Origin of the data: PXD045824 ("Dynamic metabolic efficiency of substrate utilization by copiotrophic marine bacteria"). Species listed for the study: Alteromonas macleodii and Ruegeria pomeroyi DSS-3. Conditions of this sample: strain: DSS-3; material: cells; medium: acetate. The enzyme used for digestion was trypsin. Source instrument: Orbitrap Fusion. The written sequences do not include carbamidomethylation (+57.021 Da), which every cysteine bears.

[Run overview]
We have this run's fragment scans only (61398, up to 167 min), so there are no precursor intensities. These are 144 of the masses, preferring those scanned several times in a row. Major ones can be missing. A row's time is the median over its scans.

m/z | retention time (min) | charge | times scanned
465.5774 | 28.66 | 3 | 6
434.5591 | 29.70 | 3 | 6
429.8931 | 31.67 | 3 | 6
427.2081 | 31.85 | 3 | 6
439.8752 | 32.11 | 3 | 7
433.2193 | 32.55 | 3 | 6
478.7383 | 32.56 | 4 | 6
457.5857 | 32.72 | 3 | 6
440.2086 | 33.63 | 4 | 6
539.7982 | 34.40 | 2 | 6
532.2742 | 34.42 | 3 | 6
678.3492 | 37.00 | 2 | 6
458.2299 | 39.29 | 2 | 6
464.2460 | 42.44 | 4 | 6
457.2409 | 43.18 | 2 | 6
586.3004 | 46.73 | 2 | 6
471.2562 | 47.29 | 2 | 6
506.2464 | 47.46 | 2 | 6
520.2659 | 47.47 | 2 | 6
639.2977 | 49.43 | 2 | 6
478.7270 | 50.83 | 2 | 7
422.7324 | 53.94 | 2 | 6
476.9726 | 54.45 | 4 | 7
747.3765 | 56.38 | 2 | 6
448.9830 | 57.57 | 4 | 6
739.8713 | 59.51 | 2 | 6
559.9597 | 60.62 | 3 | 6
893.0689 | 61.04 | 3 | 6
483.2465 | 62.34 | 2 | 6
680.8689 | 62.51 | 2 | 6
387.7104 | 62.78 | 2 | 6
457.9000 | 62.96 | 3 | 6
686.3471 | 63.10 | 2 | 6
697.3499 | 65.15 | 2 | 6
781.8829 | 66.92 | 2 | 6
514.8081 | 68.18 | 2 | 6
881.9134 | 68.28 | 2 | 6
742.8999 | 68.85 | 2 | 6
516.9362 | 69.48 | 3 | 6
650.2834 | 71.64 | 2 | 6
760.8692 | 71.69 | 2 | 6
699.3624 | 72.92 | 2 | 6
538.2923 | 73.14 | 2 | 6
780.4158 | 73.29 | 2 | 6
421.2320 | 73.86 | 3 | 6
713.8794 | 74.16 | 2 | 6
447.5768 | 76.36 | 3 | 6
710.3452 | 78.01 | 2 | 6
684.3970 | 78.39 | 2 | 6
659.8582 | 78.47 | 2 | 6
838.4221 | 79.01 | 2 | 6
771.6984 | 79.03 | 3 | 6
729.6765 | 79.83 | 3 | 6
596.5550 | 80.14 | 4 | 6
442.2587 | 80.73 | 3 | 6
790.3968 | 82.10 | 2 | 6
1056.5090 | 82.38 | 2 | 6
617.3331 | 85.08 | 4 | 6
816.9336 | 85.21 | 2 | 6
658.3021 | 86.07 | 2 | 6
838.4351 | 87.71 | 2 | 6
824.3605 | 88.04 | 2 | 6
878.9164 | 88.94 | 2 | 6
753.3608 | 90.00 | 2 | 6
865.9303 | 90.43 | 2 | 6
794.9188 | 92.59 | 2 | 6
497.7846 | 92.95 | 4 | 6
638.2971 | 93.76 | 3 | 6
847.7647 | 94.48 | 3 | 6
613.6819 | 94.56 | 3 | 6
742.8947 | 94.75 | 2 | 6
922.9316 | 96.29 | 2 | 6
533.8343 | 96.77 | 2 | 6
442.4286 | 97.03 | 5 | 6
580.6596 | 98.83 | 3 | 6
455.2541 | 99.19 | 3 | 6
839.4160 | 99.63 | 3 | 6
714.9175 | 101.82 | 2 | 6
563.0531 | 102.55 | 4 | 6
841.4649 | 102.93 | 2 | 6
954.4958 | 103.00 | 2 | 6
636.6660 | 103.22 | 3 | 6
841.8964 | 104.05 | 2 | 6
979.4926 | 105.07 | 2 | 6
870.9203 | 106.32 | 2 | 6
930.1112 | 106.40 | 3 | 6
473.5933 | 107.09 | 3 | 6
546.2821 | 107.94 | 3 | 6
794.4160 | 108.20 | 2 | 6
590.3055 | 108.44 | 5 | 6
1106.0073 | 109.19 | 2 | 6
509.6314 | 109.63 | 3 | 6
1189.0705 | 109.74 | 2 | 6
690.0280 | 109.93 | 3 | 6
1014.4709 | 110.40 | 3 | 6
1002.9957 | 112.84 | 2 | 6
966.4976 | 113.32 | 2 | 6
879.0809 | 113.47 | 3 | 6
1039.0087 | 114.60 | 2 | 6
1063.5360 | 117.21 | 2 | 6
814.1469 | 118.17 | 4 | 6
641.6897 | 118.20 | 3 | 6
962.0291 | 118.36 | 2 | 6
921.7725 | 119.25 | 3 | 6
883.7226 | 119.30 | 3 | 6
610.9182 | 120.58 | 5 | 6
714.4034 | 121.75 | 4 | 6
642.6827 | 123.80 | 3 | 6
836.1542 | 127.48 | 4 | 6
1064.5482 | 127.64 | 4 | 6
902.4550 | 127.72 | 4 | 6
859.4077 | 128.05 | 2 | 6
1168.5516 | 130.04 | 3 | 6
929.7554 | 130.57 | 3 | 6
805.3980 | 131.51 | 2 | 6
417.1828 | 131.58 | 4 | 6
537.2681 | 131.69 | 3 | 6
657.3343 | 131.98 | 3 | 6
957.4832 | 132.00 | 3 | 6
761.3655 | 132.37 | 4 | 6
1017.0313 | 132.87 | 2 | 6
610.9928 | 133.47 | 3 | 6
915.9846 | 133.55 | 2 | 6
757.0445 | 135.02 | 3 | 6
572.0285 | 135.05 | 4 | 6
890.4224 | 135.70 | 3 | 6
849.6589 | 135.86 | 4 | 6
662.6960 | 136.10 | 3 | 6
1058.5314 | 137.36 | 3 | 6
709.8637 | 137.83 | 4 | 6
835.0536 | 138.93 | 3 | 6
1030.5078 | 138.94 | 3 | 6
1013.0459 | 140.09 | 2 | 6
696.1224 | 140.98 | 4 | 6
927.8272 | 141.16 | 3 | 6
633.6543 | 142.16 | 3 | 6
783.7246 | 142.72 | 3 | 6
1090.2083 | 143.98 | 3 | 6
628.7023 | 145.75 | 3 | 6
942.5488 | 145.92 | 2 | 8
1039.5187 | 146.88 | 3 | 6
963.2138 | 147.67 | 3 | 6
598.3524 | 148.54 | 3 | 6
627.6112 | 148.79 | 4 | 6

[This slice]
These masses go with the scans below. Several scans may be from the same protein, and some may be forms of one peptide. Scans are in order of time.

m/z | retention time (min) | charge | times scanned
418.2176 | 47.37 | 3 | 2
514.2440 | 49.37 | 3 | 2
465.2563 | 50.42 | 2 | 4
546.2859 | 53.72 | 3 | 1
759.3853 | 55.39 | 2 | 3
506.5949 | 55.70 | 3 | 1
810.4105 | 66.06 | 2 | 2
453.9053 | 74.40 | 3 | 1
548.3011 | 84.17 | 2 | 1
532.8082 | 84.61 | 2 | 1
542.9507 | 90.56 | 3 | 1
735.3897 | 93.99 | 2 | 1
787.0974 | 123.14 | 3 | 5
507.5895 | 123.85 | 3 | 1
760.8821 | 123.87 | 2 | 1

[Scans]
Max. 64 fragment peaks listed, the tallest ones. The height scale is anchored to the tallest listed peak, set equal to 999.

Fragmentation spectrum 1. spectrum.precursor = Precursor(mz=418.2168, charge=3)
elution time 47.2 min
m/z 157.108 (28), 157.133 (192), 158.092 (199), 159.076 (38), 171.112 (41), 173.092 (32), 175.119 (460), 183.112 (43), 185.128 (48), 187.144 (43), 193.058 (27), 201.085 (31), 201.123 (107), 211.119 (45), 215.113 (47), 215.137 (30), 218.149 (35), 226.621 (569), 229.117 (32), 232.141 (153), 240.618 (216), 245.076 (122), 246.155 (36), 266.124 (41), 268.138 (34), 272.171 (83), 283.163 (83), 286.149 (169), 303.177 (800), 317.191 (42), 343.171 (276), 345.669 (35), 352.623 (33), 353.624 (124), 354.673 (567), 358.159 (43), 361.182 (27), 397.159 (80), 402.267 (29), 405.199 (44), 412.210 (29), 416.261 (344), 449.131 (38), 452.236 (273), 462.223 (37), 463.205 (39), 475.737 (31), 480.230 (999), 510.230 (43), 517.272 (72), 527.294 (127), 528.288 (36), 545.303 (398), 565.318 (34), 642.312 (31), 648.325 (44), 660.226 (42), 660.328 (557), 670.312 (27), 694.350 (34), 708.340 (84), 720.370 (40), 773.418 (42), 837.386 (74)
Ion assignments:
175.119  y1
232.141  y2
303.177  y3
416.261  y4
545.303  y5
660.328  y6
773.418  y7
343.171  b3
480.230  b4
240.618  b4++
708.340  b6
354.673  b6++
837.386  b7
475.737  b8++
157.108  y1-H2O
158.092  y1-NH3
215.113  y2-NH3
286.149  y3-NH3
527.294  y5-H2O
642.312  y6-H2O
211.119  b2-NH3
462.223  b4-H2O
463.205  b4-NH3
345.669  b6-H2O++
452.236  a4
412.210  precursor-H2O+++
157.133  int(LA-CO)
185.128  int(LA)
201.123  int(LD-CO)
229.117  int(LD)
245.076  int(DE)
358.159  int(LDE)
Best candidate: ARDHLDELAGR
Estimated probability: 99%

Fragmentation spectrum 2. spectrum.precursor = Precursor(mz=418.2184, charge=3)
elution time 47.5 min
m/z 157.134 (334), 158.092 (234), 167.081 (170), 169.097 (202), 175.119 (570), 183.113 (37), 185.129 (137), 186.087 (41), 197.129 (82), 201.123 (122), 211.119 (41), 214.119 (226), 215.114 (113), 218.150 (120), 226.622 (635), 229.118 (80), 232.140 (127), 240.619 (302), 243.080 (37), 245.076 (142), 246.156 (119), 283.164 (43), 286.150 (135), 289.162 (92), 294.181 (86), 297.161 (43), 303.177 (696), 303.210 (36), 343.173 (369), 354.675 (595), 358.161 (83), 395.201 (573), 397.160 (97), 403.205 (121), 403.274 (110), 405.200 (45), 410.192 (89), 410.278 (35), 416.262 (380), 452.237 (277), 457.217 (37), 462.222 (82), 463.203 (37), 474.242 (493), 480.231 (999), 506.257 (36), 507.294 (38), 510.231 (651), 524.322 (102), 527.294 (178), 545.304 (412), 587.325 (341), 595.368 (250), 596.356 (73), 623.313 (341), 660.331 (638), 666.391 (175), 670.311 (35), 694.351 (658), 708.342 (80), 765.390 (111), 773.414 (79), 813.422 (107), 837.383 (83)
Same precursor as scan 1 and at about the same time. Recurring here: scan 1's b7, y1, y2, y3, y4, y5, y6 and y7.
Ion assignments:
175.119  y1
232.140  y2
303.177  y3
416.262  y4
545.304  y5
660.331  y6
773.414  y7
343.173  b3
480.231  b4
240.619  b4++
297.161  b5++
708.342  b6
354.675  b6++
837.383  b7
158.092  y1-NH3
215.114  y2-NH3
286.150  y3-NH3
527.294  y5-H2O
211.119  b2-NH3
462.222  b4-H2O
463.203  b4-NH3
410.192  b7-H2O++
452.237  a4
157.134  int(LA-CO)
185.129  int(LA)
201.123  int(LD-CO)
229.118  int(LD)
245.076  int(DE)
358.161  int(LDE)
Best candidate: ARDHLDELAGR
Estimated probability: 99%
Apparently also in the isolation window: KPALNAAIANNR [z=3] - y2 289.162, y3 403.205, b4 410.278, y4 474.242, b5 524.322, y5 587.325, b7 666.391

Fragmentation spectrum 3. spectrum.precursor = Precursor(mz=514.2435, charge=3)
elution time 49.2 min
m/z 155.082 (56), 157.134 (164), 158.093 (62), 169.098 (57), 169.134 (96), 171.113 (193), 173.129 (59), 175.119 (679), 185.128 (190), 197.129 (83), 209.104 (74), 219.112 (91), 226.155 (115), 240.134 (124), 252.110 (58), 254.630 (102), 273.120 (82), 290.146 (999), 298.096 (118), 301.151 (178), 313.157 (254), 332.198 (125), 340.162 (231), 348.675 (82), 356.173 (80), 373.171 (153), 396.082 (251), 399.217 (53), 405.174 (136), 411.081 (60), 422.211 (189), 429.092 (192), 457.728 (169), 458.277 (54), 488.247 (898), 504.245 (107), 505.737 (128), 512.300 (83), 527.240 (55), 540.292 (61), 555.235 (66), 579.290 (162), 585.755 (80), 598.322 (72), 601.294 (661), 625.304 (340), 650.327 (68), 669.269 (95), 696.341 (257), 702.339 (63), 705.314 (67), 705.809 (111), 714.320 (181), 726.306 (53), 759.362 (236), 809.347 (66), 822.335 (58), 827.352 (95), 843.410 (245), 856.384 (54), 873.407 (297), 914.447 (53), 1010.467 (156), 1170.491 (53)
Ion assignments:
175.119  y1
290.146  y2
405.174  y3
504.245  y4
601.294  y5
301.151  y5++
702.339  y6
759.362  y7
873.407  y8
1010.467  y9
505.737  y9++
1170.491  y10
585.755  y10++
714.320  y13++
171.113  b2
158.093  y1-NH3
273.120  y2-NH3
856.384  y8-NH3
705.314  y13-H2O++
705.809  y13-NH3++
240.134  b3-H2O
169.134  int(PV-CO)
197.129  int(PV)
252.110  int(HN)
298.096  int(CH)
Best candidate: IGSLCHNGTPVDDR
Estimated probability: 99%

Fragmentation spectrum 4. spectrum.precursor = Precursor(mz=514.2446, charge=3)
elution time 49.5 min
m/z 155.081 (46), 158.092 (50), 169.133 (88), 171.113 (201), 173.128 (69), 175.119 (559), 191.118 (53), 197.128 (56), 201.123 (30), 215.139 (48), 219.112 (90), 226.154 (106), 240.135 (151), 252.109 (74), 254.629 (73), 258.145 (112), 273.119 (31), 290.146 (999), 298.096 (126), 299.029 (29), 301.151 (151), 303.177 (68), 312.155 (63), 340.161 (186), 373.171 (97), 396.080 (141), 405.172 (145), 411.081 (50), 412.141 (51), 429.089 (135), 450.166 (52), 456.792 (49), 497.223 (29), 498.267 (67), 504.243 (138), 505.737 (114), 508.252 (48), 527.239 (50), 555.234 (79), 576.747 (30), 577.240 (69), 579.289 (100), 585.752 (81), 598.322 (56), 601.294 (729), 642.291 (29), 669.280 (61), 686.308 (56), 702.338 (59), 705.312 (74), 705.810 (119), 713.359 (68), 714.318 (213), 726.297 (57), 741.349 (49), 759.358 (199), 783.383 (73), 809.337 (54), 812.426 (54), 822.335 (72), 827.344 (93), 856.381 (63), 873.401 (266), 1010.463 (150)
Same precursor as scan 3 and at about the same time. Recurring here: scan 3's y5++, y6, y7, y8, y9, y9++, y10++ and y13++.
Ion assignments:
175.119  y1
290.146  y2
405.172  y3
504.243  y4
601.294  y5
301.151  y5++
702.338  y6
759.358  y7
873.401  y8
1010.463  y9
505.737  y9++
585.752  y10++
642.291  y11++
714.318  y13++
171.113  b2
258.145  b3
158.092  y1-NH3
273.119  y2-NH3
741.349  y7-H2O
856.381  y8-NH3
497.223  y9-NH3++
576.747  y10-H2O++
577.240  y10-NH3++
705.312  y13-H2O++
705.810  y13-NH3++
240.135  b3-H2O
169.133  int(PV-CO)
173.128  int(SL-CO)
197.128  int(PV)
201.123  int(SL)
252.109  int(HN)
298.096  int(CH)
312.155  int(PVD)
412.141  int(CHN)
Best candidate: IGSLCHNGTPVDDR
Estimated probability: 99%

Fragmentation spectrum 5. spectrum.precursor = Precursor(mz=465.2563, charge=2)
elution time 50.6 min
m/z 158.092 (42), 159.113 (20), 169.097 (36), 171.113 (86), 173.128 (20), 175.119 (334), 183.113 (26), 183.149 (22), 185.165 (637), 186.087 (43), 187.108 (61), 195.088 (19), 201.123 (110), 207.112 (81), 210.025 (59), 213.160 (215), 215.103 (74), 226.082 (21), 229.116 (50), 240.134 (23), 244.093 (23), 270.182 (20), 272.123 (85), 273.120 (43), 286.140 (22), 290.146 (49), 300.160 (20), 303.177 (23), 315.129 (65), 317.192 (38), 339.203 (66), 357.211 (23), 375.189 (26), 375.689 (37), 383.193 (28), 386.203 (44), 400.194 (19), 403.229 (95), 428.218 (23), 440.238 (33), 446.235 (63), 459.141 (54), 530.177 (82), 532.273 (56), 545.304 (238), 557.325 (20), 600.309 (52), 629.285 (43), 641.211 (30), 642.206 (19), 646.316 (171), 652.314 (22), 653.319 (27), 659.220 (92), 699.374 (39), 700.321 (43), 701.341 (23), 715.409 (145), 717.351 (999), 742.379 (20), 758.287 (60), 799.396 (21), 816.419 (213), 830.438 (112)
Ion assignments:
175.119  y1
317.192  y3
446.235  y4
545.304  y5
715.409  y7
830.438  y8
215.103  b2
272.123  b3
158.092  y1-NH3
187.108  a2
270.182  int(GIV)
286.140  int(DGI)
Best candidate: VDGIVEAAR
Estimated probability: 98%
Apparently also in the isolation window: IVANELDR [z=2] - b2 213.160, y2 290.146, y3 403.229, y4 532.273, y5 646.316, y6 717.351, y7 816.419

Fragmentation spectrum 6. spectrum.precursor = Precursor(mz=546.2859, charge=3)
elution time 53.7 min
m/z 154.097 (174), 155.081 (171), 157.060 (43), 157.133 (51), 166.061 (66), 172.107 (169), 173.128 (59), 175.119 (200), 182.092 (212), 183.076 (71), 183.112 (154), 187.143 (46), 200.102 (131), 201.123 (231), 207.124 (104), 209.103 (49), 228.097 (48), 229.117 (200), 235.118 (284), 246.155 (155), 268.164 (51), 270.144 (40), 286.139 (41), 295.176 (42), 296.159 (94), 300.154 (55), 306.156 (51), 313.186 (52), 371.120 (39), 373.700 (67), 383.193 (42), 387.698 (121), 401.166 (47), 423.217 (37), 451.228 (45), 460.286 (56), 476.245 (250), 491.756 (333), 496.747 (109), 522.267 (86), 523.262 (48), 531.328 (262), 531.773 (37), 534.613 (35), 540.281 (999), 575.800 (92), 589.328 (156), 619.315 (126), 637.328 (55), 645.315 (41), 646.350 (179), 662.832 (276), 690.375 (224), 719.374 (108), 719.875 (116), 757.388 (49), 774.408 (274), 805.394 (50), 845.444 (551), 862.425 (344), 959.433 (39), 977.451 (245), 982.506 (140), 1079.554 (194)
Ion assignments:
175.119  y1
460.286  y4
531.328  y5
646.350  y6
774.408  y7
845.444  y8
982.506  y9
491.756  y9++
1079.554  y10
540.281  y10++
575.800  y11++
619.315  y12++
662.832  y13++
719.374  y14++
200.102  b2
313.186  b3
757.388  y7-NH3
531.773  y10-NH3++
182.092  b2-H2O
183.076  b2-NH3
295.176  b3-H2O
296.159  b3-NH3
383.193  b4-NH3
637.328  b7-H2O
387.698  b8-H2O++
423.217  b9-H2O++
172.107  a2
173.128  int(LS-CO)
183.112  int(LS-H2O)
201.123  int(LS)
207.124  int(PH-CO)
209.103  int(HA)
235.118  int(PH)
306.156  int(APH)
719.875  y14++ isotope
Best candidate: QALSSAPHAQDAATLR
Estimated probability: 99%
Apparently also in the isolation window: LDGDTITEAR [z=2] - b2 229.117, y2 246.155, b3 286.139, b4 401.166, y4 476.245, y5 589.328, y6 690.375, y8 862.425, y9 977.451

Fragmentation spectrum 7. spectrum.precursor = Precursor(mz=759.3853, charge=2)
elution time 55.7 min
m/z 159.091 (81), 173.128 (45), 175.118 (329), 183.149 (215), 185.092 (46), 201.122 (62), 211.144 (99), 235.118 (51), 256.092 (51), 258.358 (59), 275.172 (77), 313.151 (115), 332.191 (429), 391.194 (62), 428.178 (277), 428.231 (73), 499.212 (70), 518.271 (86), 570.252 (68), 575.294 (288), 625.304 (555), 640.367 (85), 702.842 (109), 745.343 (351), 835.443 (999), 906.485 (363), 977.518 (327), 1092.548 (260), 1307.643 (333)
Ion assignments:
175.118  y1
391.194  y3
625.304  y5
835.443  y7
906.485  y8
977.518  y9
1092.548  y10
1307.643  y12
702.842  y13++
211.144  b2
183.149  a2
185.092  int(PS)
235.118  int(PH)
313.151  int(PSQ)
428.178  int(PSQD)
499.212  int(PSQDA)
570.252  int(PSQDAA)
Best candidate: LPSQDAAPLPHTDR
Estimated probability: 99%

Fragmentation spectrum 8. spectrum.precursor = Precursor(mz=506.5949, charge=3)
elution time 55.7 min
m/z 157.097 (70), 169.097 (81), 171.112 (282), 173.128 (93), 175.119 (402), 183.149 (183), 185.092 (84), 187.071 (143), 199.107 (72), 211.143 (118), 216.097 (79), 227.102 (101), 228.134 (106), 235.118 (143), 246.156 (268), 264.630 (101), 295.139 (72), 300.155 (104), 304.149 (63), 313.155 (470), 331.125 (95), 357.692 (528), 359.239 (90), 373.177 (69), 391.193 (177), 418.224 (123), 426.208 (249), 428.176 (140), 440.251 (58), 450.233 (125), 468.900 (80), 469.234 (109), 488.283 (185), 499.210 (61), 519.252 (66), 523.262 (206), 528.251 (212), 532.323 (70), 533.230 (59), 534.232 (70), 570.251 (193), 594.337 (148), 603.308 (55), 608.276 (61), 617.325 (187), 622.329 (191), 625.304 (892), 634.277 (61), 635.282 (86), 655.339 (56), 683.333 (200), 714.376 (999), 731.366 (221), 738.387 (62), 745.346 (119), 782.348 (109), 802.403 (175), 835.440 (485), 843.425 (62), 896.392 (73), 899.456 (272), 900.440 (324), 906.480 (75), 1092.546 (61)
The same neutral mass as scan 7, in a different charge state and at about the same time. Shared peaks include scan 7's b2, y1, y3, y5, y7, y8 and y10.
Ion assignments:
175.119  y1
391.193  y3
528.251  y4
264.630  y4++
625.304  y5
313.155  y5++
738.387  y6
835.440  y7
418.224  y7++
906.480  y8
1092.546  y10
468.900  y13+++
211.143  b2
683.333  b7
608.276  y5-NH3
304.149  y5-H2O++
183.149  a2
655.339  a7
331.125  int(SQD)
428.176  int(PSQD)
499.210  int(PSQDA)
570.251  int(PSQDAA)
469.234  y13+++ isotope
Best candidate: LPSQDAAPLPHTDR
Estimated probability: 99%
Apparently also in the isolation window: LGEPEEIAR [z=2] - b2 171.112, y2 246.156, b3 300.155, y3 359.239, y4 488.283, y5 617.325, y6 714.376, y7 843.425, y8 900.440

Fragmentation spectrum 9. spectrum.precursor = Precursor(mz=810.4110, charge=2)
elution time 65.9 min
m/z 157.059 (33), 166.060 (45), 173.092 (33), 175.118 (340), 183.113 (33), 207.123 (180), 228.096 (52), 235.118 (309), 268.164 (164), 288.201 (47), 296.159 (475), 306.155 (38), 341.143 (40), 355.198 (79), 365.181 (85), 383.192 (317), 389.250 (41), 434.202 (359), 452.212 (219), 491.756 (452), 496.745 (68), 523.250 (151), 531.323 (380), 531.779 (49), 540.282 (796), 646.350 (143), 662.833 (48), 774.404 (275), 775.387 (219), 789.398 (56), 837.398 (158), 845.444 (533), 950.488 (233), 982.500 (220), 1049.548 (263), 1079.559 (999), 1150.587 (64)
Against scan 6, this peptide measures about 17.03 Da lighter. Recurring here: scan 6's y6, y7, y8, y9, y9++, y10, y10++ and y13++. Shifted by that mass: scan 6's b3 to 296.159.
Ion assignments:
175.118  y1
288.201  y2
389.250  y3
531.323  y5
646.350  y6
774.404  y7
845.444  y8
982.500  y9
491.756  y9++
1079.559  y10
540.282  y10++
1150.587  y11
662.833  y13++
296.159  b3
383.192  b4
365.181  b4-H2O
452.212  b5-H2O
523.250  b6-H2O
268.164  a3
355.198  a4
173.092  int(AT)
207.123  int(PH-CO)
235.118  int(PH)
306.155  int(APH)
Best candidate: [Gln->pyro-Glu]-QALSSAPHAQDAATLR
Estimated probability: 99%

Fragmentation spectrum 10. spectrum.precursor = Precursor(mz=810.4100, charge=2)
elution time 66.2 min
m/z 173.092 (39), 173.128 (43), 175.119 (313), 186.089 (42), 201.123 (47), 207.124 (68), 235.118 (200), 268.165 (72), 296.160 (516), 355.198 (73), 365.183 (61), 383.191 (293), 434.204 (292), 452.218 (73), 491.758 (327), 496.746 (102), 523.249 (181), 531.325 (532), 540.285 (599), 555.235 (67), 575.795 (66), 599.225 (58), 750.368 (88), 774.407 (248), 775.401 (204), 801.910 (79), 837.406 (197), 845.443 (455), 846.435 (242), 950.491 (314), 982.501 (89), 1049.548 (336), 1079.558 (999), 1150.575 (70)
Same precursor as scan 9 and at about the same time. Recurring here: scan 9's y1, y5, y7, y8, y9, y9++, y10 and y10++.
Ion assignments:
175.119  y1
531.325  y5
774.407  y7
845.443  y8
982.501  y9
491.758  y9++
1079.558  y10
540.285  y10++
575.795  y11++
296.160  b3
383.191  b4
365.183  b4-H2O
452.218  b5-H2O
523.249  b6-H2O
268.165  a3
355.198  a4
173.092  int(AT)
173.128  int(LS-CO)
201.123  int(LS)
207.124  int(PH-CO)
235.118  int(PH)
Best candidate: [Gln->pyro-Glu]-QALSSAPHAQDAATLR
Estimated probability: 99%

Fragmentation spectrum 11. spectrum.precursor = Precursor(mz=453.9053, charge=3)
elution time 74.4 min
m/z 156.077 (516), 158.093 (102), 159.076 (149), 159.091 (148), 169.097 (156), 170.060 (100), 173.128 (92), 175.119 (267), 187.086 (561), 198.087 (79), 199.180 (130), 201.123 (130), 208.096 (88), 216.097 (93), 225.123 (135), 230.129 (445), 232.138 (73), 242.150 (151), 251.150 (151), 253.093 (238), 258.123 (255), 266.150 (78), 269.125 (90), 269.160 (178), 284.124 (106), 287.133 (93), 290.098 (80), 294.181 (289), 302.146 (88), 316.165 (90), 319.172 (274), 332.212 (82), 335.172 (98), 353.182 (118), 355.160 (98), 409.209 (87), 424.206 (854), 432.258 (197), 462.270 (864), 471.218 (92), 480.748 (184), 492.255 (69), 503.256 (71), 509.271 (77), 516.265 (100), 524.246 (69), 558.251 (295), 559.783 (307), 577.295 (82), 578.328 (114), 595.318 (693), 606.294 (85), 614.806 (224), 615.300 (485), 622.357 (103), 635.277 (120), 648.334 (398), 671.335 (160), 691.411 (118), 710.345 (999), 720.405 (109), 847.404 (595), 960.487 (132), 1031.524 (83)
Ion assignments:
175.119  y1
232.138  y2
319.172  y3
432.258  y4
595.318  y5
710.345  y6
847.404  y7
424.206  y7++
960.487  y8
480.748  y8++
1031.524  y9
516.265  y9++
559.783  y10++
242.150  b2
158.093  y1-NH3
302.146  y3-NH3
614.806  y11-H2O++
615.300  y11-NH3++
225.123  b2-NH3
159.076  int(SA)
173.128  int(LS-CO)
198.087  int(QS-H2O)
201.123  int(LS)
216.097  int(QS)
251.150  int(LH)
253.093  int(HD)
269.125  int(QSA-H2O)
287.133  int(QSA)
Best candidate: IQSALHDYLSGR
Estimated probability: 99%

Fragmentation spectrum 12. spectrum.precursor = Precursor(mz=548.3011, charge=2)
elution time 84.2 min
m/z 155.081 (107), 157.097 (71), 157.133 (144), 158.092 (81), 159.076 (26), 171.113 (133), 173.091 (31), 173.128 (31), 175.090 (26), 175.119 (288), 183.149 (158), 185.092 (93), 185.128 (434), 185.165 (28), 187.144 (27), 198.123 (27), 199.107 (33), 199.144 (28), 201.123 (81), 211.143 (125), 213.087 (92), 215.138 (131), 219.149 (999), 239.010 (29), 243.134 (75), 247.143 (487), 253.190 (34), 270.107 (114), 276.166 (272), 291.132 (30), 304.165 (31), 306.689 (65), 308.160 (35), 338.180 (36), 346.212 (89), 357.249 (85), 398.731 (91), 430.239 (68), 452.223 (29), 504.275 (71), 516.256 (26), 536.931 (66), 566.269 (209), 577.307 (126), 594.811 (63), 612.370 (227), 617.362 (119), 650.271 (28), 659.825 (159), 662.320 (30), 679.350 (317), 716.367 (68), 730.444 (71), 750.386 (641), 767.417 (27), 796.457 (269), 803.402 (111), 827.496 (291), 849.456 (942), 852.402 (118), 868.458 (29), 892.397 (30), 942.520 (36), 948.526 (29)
Ion assignments:
175.119  y1
338.180  y2
452.223  y3
566.269  y4
679.350  y5
750.386  y6
849.456  y7
948.526  y8
247.143  b2
346.212  b3
158.092  y1-NH3
662.320  y5-NH3
219.149  a2
157.133  int(AL-CO)
171.113  int(VA)
185.128  int(AL)
199.144  int(VV)
Best candidate: FVVALNNYR
Estimated probability: 99%

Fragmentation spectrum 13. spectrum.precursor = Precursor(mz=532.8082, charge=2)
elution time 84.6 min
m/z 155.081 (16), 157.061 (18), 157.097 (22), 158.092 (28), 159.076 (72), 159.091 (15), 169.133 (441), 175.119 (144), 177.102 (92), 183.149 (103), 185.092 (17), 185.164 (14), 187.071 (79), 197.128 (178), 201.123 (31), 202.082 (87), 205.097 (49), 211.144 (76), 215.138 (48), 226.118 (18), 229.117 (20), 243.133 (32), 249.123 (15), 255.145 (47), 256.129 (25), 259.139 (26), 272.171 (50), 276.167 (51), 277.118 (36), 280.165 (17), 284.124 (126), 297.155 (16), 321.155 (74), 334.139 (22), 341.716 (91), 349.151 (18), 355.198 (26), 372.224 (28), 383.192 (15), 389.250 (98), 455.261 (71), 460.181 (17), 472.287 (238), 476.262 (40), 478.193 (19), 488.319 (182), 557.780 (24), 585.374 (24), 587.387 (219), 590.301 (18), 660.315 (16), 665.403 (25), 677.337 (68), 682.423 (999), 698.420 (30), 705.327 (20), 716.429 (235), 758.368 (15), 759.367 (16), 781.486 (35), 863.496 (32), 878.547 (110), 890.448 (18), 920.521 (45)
Ion assignments:
175.119  y1
472.287  y4
585.374  y5
682.423  y6
341.716  y6++
781.486  y7
878.547  y8
187.071  b2
284.124  b3
383.192  b4
158.092  y1-NH3
455.261  y4-NH3
665.403  y6-NH3
159.076  a2
256.129  a3
355.198  a4
157.097  int(PS-CO)
169.133  int(PV-CO)
183.149  int(PL-CO)
185.092  int(PS)
197.128  int(PV)
201.123  int(SL)
211.144  int(PL)
Best candidate: GEPVPLPSLR
Estimated probability: 99%

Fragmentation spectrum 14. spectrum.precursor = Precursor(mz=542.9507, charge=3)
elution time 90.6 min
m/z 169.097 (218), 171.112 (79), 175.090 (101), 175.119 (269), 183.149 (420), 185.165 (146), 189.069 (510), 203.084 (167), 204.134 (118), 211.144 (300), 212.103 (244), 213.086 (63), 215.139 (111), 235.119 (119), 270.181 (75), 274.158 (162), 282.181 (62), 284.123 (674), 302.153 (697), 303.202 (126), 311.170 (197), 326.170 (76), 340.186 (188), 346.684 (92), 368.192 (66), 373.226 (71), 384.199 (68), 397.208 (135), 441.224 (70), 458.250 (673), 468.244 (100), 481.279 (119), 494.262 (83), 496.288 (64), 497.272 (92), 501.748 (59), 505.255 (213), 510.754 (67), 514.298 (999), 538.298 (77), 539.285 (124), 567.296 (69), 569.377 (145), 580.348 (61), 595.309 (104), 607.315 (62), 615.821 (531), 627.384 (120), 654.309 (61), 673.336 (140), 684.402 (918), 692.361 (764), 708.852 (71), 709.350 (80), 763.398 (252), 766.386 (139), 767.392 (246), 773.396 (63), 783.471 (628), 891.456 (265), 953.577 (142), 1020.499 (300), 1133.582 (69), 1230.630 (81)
Ion assignments:
175.119  y1
458.250  y3
595.309  y4
692.361  y5
346.684  y5++
763.398  y6
891.456  y7
1020.499  y8
510.754  y8++
1133.582  y9
567.296  y9++
1230.630  y10
615.821  y10++
673.336  y11++
708.852  y12++
505.255  y13+++
211.144  b2
282.181  b3
397.208  b4
494.262  b5
441.224  y3-NH3
501.748  y8-H2O++
183.149  a2
284.123  int(PAD)
326.170  int(DPL)
340.186  int(PLE)
468.244  int(PLEQ)
539.285  int(PLEQA)
709.350  y12++ isotope
Best candidate: LPADPLEQAPHPWR
Estimated probability: 99%
Apparently also in the isolation window: ELGVDPIALR [z=2] - y5 569.377, y6 684.402, y7 783.471, y9 953.577

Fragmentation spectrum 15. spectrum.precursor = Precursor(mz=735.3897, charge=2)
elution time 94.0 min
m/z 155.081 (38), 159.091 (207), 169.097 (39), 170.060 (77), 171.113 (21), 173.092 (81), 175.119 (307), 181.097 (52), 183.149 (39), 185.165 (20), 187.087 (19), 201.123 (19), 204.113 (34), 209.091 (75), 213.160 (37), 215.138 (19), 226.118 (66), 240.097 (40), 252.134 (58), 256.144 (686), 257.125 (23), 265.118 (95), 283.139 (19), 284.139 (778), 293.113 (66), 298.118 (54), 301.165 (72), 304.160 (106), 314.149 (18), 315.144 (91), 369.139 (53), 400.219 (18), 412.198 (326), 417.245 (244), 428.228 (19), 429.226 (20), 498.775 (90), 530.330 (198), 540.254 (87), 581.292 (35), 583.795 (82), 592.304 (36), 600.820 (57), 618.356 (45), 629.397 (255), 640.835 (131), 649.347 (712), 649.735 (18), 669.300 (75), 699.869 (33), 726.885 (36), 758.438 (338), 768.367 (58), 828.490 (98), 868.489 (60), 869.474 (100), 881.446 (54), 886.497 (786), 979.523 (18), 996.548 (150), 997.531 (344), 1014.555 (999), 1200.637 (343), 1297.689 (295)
Ion assignments:
175.119  y1
304.160  y2
417.245  y3
530.330  y4
629.397  y5
758.438  y6
886.497  y7
1014.555  y8
1200.637  y9
600.820  y9++
1297.689  y10
649.347  y10++
699.869  y11++
173.092  b2
400.219  y3-NH3
868.489  y7-H2O
869.474  y7-NH3
996.548  y8-H2O
997.531  y8-NH3
498.775  y8-H2O++
592.304  y9-NH3++
640.835  y10-NH3++
155.081  b2-H2O
252.134  b3-H2O
185.165  int(VI-CO)
213.160  int(VI)
256.144  int(PW-CO)
257.125  int(QQ)
284.139  int(PW)
315.144  int(WQ)
412.198  int(PWQ)
540.254  int(PWQQ)
669.300  int(PWQQE)
768.367  int(PWQQEV)
159.091  immonium W
Best candidate: ATPWQQEVILER
Estimated probability: 99%

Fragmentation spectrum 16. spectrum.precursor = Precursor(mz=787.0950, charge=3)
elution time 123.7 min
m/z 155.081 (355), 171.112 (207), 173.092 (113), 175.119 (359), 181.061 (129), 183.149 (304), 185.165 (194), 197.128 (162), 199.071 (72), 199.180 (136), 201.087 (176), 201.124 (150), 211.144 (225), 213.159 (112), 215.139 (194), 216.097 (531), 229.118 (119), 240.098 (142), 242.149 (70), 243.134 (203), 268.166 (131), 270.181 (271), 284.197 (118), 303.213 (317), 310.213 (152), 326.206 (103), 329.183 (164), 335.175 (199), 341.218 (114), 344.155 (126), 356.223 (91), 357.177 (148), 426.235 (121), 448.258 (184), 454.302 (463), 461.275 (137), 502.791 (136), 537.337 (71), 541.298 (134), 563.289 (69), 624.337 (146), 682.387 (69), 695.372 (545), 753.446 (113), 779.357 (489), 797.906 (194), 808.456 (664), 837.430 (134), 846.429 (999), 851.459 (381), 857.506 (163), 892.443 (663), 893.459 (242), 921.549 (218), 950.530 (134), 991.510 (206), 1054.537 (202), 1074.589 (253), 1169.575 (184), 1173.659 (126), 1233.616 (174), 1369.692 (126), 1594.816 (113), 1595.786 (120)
Ion assignments:
175.119  y1
682.387  y6
753.446  y7
1054.537  y9
1169.575  y10
1369.692  y12
1594.816  y14
797.906  y14++
846.429  y15++
171.112  b2
270.181  b3
454.302  b5
837.430  y15-H2O++
537.337  b6-H2O
284.197  int(VLA)
329.183  int(QTV)
341.218  int(GVLA)
426.235  int(PQTV)
Best candidate: IGVLATLPPQTVDWDAHLLSGR
Estimated probability: 98%

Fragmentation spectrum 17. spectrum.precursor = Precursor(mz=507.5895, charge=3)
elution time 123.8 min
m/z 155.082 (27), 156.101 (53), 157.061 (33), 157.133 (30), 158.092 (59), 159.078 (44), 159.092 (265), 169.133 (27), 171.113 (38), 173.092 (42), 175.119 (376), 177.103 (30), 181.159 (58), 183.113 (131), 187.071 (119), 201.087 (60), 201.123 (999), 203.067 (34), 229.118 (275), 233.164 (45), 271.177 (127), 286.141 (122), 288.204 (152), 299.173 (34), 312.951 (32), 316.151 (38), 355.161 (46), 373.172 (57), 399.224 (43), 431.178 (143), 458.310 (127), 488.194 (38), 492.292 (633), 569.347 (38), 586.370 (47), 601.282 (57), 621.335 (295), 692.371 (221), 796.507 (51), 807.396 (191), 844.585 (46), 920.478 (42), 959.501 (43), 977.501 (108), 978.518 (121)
Ion assignments:
175.119  y1
288.204  y2
492.292  y4
621.335  y5
692.371  y6
807.396  y7
920.478  y8
977.501  y9
229.118  b2
316.151  b3
431.178  b4
601.282  b6
158.092  y1-NH3
271.177  y2-NH3
959.501  y9-H2O
201.123  a2
171.113  int(LG)
173.092  int(AE-CO)
187.071  int(DA)
201.087  int(AE)
203.067  int(SD)
286.141  int(DLG)
373.172  int(SDLG)
399.224  int(DLGL)
Best candidate: DISDLGLDAEGFLR
Estimated probability: 99%

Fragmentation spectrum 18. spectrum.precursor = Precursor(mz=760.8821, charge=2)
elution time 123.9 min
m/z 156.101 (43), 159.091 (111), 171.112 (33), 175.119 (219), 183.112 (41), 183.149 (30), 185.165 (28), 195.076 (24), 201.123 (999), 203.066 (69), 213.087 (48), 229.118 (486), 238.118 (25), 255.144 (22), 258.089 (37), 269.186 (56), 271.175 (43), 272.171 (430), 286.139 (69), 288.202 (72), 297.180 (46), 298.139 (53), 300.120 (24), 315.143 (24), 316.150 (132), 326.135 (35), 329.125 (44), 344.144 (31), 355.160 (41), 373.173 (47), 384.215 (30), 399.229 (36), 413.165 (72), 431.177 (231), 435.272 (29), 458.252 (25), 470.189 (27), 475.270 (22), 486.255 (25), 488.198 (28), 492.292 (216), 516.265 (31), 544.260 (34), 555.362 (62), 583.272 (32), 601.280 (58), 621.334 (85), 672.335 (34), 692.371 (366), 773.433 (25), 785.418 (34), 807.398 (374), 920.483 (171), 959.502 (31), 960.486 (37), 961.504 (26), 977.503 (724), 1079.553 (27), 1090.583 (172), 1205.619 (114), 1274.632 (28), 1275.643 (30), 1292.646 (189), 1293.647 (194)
Same neutral mass as scan 17, in a different charge state and at about the same time. Recurring here: that scan's y1, y2, y4, y5, y6, y7, y8 and y9.
Ion assignments:
175.119  y1
288.202  y2
435.272  y3
492.292  y4
621.334  y5
692.371  y6
807.398  y7
920.483  y8
977.503  y9
1090.583  y10
1205.619  y11
1292.646  y12
229.118  b2
316.150  b3
431.177  b4
544.260  b5
601.280  b6
271.175  y2-NH3
475.270  y4-NH3
959.502  y9-H2O
960.486  y9-NH3
1274.632  y12-H2O
298.139  b3-H2O
413.165  b4-H2O
583.272  b6-H2O
201.123  a2
516.265  a5
171.112  int(LG)
203.066  int(SD)
286.139  int(DLG)
373.173  int(SDLG)
1275.643  y12-H2O isotope
1293.647  y12 isotope
Best candidate: DISDLGLDAEGFLR
Estimated probability: 99%

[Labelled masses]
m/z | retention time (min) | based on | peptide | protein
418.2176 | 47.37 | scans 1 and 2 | ARDHLDELAGR | 2`,3`-cyclic-nucleotide 2`-phosphodiesterase, putative (Q5LMM1)
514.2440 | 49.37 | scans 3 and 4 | IGSLCHNGTPVDDR | 2`,3`-cyclic-nucleotide 2`-phosphodiesterase, putative (Q5LMM1)
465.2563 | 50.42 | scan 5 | VDGIVEAAR | 2`,3`-cyclic-nucleotide 2`-phosphodiesterase, putative (Q5LMM1)
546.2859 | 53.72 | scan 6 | QALSSAPHAQDAATLR | 2`,3`-cyclic-nucleotide 2`-phosphodiesterase, putative (Q5LMM1)
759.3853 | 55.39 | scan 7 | LPSQDAAPLPHTDR | 2`,3`-cyclic-nucleotide 2`-phosphodiesterase, putative (Q5LMM1)
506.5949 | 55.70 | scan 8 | LPSQDAAPLPHTDR | 2`,3`-cyclic-nucleotide 2`-phosphodiesterase, putative (Q5LMM1)
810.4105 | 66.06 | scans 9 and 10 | [Gln->pyro-Glu]-QALSSAPHAQDAATLR | 2`,3`-cyclic-nucleotide 2`-phosphodiesterase, putative (Q5LMM1)
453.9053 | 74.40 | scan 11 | IQSALHDYLSGR | 2`,3`-cyclic-nucleotide 2`-phosphodiesterase, putative (Q5LMM1)
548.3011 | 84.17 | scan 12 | FVVALNNYR | 2`,3`-cyclic-nucleotide 2`-phosphodiesterase, putative (Q5LMM1)
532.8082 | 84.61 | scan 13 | GEPVPLPSLR | 2`,3`-cyclic-nucleotide 2`-phosphodiesterase, putative (Q5LMM1)
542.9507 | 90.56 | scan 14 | LPADPLEQAPHPWR | 2`,3`-cyclic-nucleotide 2`-phosphodiesterase, putative (Q5LMM1)
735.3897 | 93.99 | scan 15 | ATPWQQEVILER | 2`,3`-cyclic-nucleotide 2`-phosphodiesterase, putative (Q5LMM1)
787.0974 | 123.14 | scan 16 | IGVLATLPPQTVDWDAHLLSGR | 2`,3`-cyclic-nucleotide 2`-phosphodiesterase, putative (Q5LMM1)
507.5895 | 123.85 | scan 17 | DISDLGLDAEGFLR | 2`,3`-cyclic-nucleotide 2`-phosphodiesterase, putative (Q5LMM1)
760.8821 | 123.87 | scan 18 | DISDLGLDAEGFLR | 2`,3`-cyclic-nucleotide 2`-phosphodiesterase, putative (Q5LMM1)

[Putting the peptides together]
- Scans 1, 2, 3, 4, 5, 6, 7, 8, 9, 10, 11, 12, 13, 14, 15, 16, 17 and 18: 12 peptides of 2`,3`-cyclic-nucleotide 2`-phosphodiesterase, putative (SPO3542, Q5LMM1). These scans cover residues 6-21, 145-156, 169-190, 193-201, 257-270, 505-518, 521-529, 542-577 and 594-618 of its 623 residues.